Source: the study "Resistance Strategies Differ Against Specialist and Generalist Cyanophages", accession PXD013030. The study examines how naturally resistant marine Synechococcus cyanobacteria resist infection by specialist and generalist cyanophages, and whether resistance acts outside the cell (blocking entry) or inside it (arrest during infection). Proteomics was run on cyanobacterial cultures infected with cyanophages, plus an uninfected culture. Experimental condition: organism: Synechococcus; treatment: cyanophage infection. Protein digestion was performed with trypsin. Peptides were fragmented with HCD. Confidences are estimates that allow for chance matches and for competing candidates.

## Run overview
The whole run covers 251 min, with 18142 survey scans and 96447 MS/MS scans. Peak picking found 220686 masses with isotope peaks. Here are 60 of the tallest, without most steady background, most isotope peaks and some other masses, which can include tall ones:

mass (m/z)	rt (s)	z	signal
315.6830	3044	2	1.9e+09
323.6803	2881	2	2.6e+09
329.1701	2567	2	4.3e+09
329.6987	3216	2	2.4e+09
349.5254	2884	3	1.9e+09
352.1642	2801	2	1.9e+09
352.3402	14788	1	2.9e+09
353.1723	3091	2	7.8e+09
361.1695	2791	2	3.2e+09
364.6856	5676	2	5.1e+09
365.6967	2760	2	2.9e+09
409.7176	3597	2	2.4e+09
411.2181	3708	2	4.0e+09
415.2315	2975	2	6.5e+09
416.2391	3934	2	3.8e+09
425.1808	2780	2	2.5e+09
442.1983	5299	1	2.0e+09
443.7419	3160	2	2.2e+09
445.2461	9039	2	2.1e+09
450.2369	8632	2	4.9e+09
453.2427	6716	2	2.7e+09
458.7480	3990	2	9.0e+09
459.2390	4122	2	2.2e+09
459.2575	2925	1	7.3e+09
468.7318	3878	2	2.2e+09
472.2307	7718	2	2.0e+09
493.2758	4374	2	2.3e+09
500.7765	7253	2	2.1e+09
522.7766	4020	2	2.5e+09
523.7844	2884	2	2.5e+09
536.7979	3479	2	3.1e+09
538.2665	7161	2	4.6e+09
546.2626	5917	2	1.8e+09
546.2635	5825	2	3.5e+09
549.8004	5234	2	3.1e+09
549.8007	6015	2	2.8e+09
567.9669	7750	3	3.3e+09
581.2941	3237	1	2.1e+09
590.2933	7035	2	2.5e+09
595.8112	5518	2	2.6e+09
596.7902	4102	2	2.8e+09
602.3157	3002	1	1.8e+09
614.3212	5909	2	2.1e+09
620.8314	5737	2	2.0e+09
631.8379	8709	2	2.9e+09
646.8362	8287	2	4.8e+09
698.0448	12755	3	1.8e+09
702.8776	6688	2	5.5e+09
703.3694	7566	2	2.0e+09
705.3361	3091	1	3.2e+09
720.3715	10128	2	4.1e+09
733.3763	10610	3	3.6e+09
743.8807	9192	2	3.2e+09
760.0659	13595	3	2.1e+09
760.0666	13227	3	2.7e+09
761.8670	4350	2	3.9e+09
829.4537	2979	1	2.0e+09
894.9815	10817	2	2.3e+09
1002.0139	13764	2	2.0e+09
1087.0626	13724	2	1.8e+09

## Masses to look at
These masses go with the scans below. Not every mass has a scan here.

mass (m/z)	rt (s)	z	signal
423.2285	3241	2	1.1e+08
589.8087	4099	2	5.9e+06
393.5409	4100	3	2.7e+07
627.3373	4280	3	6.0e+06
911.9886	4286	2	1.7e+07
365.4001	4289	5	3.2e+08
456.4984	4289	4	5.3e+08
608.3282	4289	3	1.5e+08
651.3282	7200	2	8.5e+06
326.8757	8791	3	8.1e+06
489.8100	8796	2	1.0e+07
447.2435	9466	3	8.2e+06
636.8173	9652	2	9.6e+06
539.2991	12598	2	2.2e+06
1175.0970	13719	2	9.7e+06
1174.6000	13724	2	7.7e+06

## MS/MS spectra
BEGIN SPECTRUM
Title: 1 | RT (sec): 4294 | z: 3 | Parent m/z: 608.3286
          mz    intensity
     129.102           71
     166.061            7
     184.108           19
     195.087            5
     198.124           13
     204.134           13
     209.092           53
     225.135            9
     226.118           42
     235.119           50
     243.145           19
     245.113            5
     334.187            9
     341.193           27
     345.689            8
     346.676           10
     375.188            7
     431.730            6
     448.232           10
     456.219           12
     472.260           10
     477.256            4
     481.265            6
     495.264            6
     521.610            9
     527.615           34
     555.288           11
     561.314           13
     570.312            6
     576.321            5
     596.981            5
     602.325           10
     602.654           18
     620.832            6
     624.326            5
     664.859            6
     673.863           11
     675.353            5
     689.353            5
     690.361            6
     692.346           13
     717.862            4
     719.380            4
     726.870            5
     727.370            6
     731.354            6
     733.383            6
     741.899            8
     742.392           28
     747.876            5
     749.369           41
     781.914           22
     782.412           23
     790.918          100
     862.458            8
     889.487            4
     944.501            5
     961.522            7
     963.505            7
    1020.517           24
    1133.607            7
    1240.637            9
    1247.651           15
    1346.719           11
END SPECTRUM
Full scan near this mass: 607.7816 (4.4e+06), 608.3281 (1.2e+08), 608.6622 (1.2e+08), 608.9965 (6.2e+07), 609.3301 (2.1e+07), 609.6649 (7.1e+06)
Putative IDs:
1. NKPHVNIGTIGHVDHGK, probability 99%
Fragment annotation:
129.10,y1-H2O
195.09,int GH
204.13,y2
225.14,b2-H2O
226.12,b2-NH3
235.12,int PH
243.15,b2
334.19,int PHV
341.19,y3
345.69,b6(2+)
346.68,y6(2+)
375.19,y7(2+)
431.73,y8(2+)
448.23,int PHVN
456.22,y4
472.26,b9-H2O(2+)
477.26,b4
481.27,b9(2+)
495.26,y14(3+)
527.62,y15(3+)
555.29,y5
561.31,int PHVNI
570.31,y16(3+)
576.32,b5
602.33,precursor-H2O(3+)
602.65,precursor-NH3(3+)
624.33,y12(2+)
664.86,y13-H2O(2+)
673.86,y13(2+)
690.36,b6
692.35,y6
731.35,y7-H2O
733.38,b14-NH3(2+)
741.90,b14(2+)
742.39,y14(2+)
749.37,y7
781.91,y15-H2O(2+)
782.41,y15-NH3(2+)
790.92,y15(2+)
862.46,y8
944.50,b9-NH3
961.52,b9
963.51,y9
1020.52,y10
1133.61,y11
1247.65,y12
1346.72,y13

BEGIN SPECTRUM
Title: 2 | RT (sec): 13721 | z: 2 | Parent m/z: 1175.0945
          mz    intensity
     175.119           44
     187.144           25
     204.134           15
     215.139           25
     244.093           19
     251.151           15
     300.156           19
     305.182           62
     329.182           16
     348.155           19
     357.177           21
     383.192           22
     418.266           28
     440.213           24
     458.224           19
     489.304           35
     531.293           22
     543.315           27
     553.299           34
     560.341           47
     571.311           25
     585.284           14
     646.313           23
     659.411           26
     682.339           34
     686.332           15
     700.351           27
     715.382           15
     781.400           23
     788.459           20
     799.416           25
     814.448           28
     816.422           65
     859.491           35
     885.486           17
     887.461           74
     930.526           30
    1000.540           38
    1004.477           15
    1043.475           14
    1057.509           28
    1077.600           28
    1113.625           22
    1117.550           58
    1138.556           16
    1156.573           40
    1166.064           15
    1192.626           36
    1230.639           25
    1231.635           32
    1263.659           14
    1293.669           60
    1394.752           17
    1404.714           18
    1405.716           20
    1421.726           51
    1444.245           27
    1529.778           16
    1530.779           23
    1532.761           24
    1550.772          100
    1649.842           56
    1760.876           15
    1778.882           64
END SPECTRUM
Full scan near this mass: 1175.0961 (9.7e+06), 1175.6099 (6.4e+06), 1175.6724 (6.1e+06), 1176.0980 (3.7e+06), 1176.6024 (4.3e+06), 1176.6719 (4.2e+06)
Putative IDs:
1. FEAIDQ(+0.98)IDAILPLC(+57.02)DGVMVAR via the M+2 peak, probability 45%
2. FEAIDQIDAILPLC(+57.02)DGVMVAR via the M+3 peak, probability 10%
The 1 Da shift has two readings: isotope or deamidation.
Fragment annotation under the best match:
175.12,y1
348.16,b3
1004.48,b9
1117.55,b10
1230.64,b11
1231.64,b11 13C
1529.78,y14
1530.78,y14 13C

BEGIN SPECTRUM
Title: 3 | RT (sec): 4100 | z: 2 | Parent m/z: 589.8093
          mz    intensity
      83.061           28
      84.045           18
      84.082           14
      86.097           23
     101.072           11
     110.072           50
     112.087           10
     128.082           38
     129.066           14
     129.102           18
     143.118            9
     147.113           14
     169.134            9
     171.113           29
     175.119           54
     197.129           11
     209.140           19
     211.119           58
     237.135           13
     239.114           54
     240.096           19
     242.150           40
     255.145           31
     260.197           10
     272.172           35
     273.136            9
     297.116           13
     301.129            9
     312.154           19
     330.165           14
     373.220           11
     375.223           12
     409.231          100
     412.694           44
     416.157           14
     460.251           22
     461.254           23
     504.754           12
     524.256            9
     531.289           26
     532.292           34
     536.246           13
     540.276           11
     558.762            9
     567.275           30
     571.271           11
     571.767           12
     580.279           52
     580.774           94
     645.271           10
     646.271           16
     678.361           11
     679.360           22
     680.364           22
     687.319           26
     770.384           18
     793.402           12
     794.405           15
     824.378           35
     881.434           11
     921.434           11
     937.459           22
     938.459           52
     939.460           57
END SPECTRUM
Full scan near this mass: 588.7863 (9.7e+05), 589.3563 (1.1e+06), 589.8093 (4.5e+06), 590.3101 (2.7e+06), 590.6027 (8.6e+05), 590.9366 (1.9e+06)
Putative IDs:
1. VAAIHYDPHR, probability 99%
Fragment annotation:
86.10,imm(L/I)
110.07,imm(H)
112.09,imm(R-NH3)
143.12,a2
171.11,b2
175.12,y1
242.15,b3
409.23,y3
412.69,y6(2+)
416.16,int HYD
504.75,y8(2+)
524.26,y4
540.28,y9(2+)
687.32,y5
770.38,b7
824.38,y6
937.46,y7

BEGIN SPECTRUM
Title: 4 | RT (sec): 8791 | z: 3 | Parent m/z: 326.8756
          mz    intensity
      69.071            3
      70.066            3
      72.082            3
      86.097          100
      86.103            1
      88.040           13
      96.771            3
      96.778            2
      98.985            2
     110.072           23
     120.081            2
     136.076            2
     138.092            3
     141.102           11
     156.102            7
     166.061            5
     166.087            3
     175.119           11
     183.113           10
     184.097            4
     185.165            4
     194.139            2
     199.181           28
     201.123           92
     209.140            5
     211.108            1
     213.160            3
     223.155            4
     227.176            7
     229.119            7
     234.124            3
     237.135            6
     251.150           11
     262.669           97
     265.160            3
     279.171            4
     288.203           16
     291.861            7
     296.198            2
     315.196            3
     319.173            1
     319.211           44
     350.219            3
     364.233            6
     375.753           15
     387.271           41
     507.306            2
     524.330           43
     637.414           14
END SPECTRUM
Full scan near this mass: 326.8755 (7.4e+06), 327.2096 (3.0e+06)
Putative IDs:
1. DLILHVIR, probability 99%
Fragment annotation:
72.08,imm(V)
86.10,imm(L/I)
88.04,a1
110.07,imm(H)
175.12,y1
185.17,int VI-CO
194.14,y3(2+)
199.18,int LI-CO
201.12,a2
209.14,int HV-CO
211.11,b2-H2O
213.16,int VI
223.16,int LH-CO
227.18,int LI
229.12,b2
237.14,int HV
251.15,int LH
262.67,y4(2+)
288.20,y2
319.21,y5(2+)
350.22,int LHV
364.23,int ILH
375.75,y6(2+)
387.27,y3
507.31,y4-NH3
524.33,y4
637.41,y5

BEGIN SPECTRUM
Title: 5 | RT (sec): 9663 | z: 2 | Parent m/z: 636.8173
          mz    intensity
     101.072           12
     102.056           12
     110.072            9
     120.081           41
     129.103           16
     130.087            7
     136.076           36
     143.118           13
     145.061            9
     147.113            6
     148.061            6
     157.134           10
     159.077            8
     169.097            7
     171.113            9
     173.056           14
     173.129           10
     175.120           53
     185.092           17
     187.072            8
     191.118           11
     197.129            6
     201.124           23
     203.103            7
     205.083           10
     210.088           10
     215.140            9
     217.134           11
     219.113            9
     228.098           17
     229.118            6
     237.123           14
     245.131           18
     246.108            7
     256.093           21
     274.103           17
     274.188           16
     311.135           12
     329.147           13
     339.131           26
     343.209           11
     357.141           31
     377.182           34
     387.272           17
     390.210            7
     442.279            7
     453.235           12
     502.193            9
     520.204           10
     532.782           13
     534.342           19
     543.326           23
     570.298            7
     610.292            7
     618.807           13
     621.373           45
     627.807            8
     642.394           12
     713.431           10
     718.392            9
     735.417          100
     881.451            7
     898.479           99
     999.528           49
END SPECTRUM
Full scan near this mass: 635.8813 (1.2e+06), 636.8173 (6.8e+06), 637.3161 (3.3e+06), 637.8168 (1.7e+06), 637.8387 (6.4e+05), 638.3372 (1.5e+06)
Putative IDs:
1. N(+0.98)GTTYNSFLVR, probability 99%
Fragment annotation:
120.08,imm(F)
136.08,imm(Y)
145.06,a2
159.08,int GT
173.06,b2
175.12,y1
185.09,int TT-H2O
203.10,int TT
246.11,a3
256.09,b3-H2O
274.10,b3
274.19,y2
357.14,b4-H2O
387.27,y3
520.20,b5-H2O
534.34,y4
570.30,y10-H2O(2+)
621.37,y5
627.81,precursor-H2O(2+)
718.39,y6-NH3
735.42,y6
881.45,y7-NH3
898.48,y7
999.53,y8

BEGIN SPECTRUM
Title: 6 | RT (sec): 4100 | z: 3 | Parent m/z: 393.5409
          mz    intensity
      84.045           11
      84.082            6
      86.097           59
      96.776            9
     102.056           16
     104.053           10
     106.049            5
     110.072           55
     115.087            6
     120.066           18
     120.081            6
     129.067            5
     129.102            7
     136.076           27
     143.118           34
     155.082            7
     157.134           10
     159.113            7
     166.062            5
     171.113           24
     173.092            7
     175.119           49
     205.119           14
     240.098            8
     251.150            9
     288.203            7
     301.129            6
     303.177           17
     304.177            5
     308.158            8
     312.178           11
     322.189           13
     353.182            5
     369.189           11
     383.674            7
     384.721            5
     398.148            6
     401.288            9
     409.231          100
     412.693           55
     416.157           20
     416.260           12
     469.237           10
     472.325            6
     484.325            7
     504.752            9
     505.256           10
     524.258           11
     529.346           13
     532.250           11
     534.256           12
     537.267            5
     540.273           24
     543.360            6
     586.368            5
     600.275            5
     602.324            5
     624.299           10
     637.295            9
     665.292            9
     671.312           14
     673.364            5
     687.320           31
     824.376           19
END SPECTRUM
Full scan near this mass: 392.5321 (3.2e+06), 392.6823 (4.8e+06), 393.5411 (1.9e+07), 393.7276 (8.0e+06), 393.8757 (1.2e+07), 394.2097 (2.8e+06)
Same neutral mass as scan 3, at another charge and at about the same time. The peaks in common include scan 3's y1, y3, y4, y5, y6, y6(2+), y8(2+) and y9(2+).
Putative IDs:
1. VAAIHYDPHR, probability 99%
Fragment annotation:
86.10,imm(L/I)
110.07,imm(H)
136.08,imm(Y)
143.12,a2
171.11,b2
175.12,y1
205.12,y3(2+)
251.15,int IH
301.13,int HY
312.18,y2
322.19,int AIH
409.23,y3
412.69,y6(2+)
416.16,int HYD
469.24,y7(2+)
504.75,y8(2+)
505.26,y8(2+) 13C
524.26,y4
540.27,y9(2+)
687.32,y5
824.38,y6

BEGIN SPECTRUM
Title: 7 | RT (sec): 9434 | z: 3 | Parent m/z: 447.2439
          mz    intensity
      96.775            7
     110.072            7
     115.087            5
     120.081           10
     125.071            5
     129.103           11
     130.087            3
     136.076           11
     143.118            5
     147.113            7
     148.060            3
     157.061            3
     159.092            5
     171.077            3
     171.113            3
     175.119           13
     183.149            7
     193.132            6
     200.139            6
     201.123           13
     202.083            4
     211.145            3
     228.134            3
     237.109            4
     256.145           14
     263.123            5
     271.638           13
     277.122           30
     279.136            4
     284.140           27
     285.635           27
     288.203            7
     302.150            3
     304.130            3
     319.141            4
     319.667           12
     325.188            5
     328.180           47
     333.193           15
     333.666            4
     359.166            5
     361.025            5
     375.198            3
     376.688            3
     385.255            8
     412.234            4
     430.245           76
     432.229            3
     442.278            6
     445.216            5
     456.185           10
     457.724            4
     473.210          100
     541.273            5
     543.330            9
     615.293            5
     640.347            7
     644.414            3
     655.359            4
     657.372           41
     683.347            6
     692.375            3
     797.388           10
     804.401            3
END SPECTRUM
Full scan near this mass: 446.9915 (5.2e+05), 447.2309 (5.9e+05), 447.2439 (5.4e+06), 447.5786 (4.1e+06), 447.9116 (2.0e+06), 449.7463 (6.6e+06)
Putative IDs:
1. SDRNPLNLPWK, probability 99%
Fragment annotation:
129.10,y1-H2O
130.09,y1-NH3
147.11,y1
159.09,imm(W)
183.15,int PL-CO
200.14,int LN-CO
211.15,int PL
228.13,int LN
237.11,b4(2+)
256.15,int PW-CO
277.12,b5-NH3(2+)
284.14,int PW
285.64,b5(2+)
325.19,int NPL
333.19,y2
333.67,b6-NH3(2+)
359.17,b3
412.23,y3-H2O
430.25,y3
445.22,a4
456.19,b4-NH3
473.21,b4
543.33,y4
640.35,y5-NH3
657.37,y5
683.35,b6
797.39,b7

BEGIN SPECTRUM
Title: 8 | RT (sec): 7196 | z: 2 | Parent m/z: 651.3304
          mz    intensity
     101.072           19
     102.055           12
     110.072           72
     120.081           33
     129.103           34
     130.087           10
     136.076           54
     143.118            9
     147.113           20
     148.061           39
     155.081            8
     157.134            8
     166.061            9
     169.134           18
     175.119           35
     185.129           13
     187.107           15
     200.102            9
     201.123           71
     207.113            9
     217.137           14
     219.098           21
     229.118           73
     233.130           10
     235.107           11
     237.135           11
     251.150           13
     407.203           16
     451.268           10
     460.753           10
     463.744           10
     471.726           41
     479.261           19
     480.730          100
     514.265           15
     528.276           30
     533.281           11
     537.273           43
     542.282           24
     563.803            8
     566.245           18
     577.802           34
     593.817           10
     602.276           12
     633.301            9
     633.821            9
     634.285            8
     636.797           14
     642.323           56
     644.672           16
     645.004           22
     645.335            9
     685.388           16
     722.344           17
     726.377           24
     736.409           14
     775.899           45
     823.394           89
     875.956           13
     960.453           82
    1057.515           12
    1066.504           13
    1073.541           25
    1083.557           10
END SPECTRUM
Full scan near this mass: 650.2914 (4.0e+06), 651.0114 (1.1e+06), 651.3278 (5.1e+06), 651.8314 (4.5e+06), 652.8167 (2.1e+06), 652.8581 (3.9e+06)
Putative IDs:
1. DLIHTRPSYAE, probability 99%
Fragment annotation:
102.06,imm(E)
110.07,imm(H)
136.08,imm(Y)
148.06,y1
201.12,a2
207.11,int YA-CO
219.10,y2
229.12,b2
235.11,int YA
251.15,int IH
451.27,a4
460.75,b8(2+)
471.73,y8-H2O(2+)
479.26,b4
480.73,y8(2+)
533.28,b9-H2O(2+)
537.27,y9(2+)
542.28,b9(2+)
566.25,y5
577.80,b10(2+)
593.82,y10(2+)
642.32,precursor-H2O(2+)
722.34,y6
736.41,b6
823.39,y7
960.45,y8
1073.54,y9
1083.56,b9

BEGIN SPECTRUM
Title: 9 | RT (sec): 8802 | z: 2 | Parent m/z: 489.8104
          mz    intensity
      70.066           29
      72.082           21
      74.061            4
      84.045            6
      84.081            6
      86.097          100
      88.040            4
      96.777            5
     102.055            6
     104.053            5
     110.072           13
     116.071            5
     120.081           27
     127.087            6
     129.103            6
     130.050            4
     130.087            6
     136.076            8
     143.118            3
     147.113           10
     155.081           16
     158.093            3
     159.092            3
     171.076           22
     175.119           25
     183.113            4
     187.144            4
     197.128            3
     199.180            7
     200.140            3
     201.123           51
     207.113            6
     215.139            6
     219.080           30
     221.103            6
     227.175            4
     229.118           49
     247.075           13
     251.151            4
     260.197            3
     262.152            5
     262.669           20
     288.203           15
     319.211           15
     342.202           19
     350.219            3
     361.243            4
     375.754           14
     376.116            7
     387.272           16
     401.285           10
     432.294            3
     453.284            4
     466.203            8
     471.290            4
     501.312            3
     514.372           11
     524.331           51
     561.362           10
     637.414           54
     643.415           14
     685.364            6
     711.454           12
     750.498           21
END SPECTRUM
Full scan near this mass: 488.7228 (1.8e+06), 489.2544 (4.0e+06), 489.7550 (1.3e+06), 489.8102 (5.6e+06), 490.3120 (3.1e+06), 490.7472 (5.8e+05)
Same neutral mass as scan 4, in a different charge state and at about the same time. Shared peaks include that scan's y1, y2, y3, y4, y4(2+), y5, y5(2+) and y6(2+).
Putative IDs:
1. DLILHVIR, probability 99%
Fragment annotation:
72.08,imm(V)
86.10,imm(L/I)
88.04,a1
110.07,imm(H)
158.09,y1-NH3
175.12,y1
199.18,int LI-CO
201.12,a2
227.18,int LI
229.12,b2
251.15,int LH
262.67,y4(2+)
288.20,y2
319.21,y5(2+)
342.20,b3
350.22,int LHV
375.75,y6(2+)
387.27,y3
432.29,y7(2+)
524.33,y4
637.41,y5
750.50,y6

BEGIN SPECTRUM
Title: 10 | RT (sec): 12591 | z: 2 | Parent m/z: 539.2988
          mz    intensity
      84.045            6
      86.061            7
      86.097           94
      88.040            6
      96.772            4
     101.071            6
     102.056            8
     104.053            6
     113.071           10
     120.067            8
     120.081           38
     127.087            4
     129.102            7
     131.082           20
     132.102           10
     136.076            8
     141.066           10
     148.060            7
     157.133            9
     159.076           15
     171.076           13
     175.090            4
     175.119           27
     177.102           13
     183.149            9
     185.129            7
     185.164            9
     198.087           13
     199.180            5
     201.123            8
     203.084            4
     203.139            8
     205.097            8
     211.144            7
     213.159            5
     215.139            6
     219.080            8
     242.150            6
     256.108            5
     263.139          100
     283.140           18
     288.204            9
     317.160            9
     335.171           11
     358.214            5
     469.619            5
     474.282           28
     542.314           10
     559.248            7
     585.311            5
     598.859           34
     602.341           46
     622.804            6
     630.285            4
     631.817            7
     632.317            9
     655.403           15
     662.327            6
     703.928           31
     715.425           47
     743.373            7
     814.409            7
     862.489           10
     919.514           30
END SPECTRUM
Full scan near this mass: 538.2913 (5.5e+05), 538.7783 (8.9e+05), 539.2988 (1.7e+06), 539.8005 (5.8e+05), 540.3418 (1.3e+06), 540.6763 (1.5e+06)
Putative IDs:
1. GTGFLQWLR, probability 99%
Fragment annotation:
84.05,imm(Q-NH3)
86.10,imm(L/I)
101.07,imm(Q)
120.08,imm(F)
131.08,a2
141.07,b2-H2O
159.08,b2
175.12,y1
177.10,int GF-CO
198.09,b3-H2O
205.10,int GF
242.15,int LQ
288.20,y2
358.21,y5(2+)
474.28,y3
585.31,y4-NH3
602.34,y4
715.43,y5
862.49,y6
919.51,y7

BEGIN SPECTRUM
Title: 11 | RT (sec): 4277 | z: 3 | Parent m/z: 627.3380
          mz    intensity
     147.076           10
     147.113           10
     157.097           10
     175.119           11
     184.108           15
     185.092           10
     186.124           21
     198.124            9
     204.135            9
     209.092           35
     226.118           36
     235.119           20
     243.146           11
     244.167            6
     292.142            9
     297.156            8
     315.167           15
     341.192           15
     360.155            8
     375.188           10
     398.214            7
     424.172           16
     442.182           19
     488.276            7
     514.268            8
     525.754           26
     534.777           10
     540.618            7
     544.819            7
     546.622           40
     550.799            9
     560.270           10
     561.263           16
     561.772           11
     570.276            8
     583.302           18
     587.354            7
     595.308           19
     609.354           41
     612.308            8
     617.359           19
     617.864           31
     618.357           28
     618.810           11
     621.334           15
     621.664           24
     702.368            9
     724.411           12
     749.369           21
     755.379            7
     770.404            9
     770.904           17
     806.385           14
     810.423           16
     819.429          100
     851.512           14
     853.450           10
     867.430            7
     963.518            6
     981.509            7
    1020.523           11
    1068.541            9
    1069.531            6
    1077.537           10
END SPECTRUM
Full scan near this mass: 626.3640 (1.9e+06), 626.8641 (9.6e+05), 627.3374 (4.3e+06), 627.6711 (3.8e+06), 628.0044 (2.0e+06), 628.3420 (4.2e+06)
Putative IDs:
1. NKPHVNIGTIGHVD(+57.02)HGK, probability 45%
2. NKPHVNIGTIGHVDH(+57.02)GK, probability 20%
3. NKPHVNIGTIGH(+57.02)VDHGK, probability 5%
The fragments leave the site open.
Fragment annotation under the best match:
147.11,y1
186.12,y2-H2O
204.14,y2
226.12,b2-NH3
243.15,b2
341.19,y3
375.19,y6(2+)
514.27,y14(3+)
546.62,y15(3+)
612.31,y5
621.33,precursor-H2O(3+)
621.66,precursor-NH3(3+)
702.37,y13(2+)
749.37,y6
770.40,b14(2+)
770.90,y14(2+)
806.39,y7
810.42,y15-H2O(2+)
819.43,y15(2+)
867.43,b16(2+)
1020.52,y9
1077.54,y10

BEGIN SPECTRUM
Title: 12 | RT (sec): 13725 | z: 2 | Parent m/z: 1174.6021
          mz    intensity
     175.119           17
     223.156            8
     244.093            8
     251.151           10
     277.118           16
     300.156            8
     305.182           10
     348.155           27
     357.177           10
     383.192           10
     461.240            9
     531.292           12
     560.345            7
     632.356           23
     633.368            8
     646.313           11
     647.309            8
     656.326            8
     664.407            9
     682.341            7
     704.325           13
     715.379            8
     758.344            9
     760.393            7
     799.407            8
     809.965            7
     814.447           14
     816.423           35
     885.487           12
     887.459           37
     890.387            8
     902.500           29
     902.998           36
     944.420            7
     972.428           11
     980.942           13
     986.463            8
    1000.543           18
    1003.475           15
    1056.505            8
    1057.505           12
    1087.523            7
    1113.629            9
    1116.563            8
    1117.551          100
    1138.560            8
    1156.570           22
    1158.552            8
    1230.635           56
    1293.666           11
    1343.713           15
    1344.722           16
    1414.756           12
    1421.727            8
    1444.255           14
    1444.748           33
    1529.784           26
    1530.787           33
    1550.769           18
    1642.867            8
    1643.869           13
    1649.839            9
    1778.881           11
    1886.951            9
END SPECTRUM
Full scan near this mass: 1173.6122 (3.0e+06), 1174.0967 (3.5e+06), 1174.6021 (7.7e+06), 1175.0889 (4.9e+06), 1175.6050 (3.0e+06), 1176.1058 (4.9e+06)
Putative IDs:
1. FEAIDQIDAILPLC(+57.02)DGVMVAR via the M+2 peak, probability 99%
Fragment annotation:
175.12,y1
277.12,b2
300.16,int AID
348.16,b3
357.18,int IDQ
461.24,b4
632.36,y6
704.33,b6
799.41,b7-H2O
890.39,y8-NH3
1003.48,b9
1116.56,b10
1117.55,y10
1230.64,y11
1343.71,y12
1344.72,y12 13C
1414.76,y13
1529.78,y14
1530.79,y14 13C
1642.87,y15
1643.87,y15 13C

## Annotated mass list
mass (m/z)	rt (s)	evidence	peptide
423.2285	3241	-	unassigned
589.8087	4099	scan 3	VAAIHYDPHR
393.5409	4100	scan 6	VAAIHYDPHR
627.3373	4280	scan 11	NKPHVNIGTIGHVD(+57.02)HGK (only a guess)
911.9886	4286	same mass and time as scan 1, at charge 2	NKPHVNIGTIGHVDHGK
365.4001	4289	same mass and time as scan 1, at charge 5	NKPHVNIGTIGHVDHGK
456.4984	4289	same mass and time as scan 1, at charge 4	NKPHVNIGTIGHVDHGK
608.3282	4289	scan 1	NKPHVNIGTIGHVDHGK
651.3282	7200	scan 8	DLIHTRPSYAE
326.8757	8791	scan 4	DLILHVIR
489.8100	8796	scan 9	DLILHVIR
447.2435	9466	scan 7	SDRNPLNLPWK
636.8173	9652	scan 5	N(+0.98)GTTYNSFLVR
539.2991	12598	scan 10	GTGFLQWLR
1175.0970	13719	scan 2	FEAIDQ(+0.98)IDAILPLC(+57.02)DGVMVAR via the M+2 peak (only a guess)
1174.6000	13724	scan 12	FEAIDQIDAILPLC(+57.02)DGVMVAR via the M+2 peak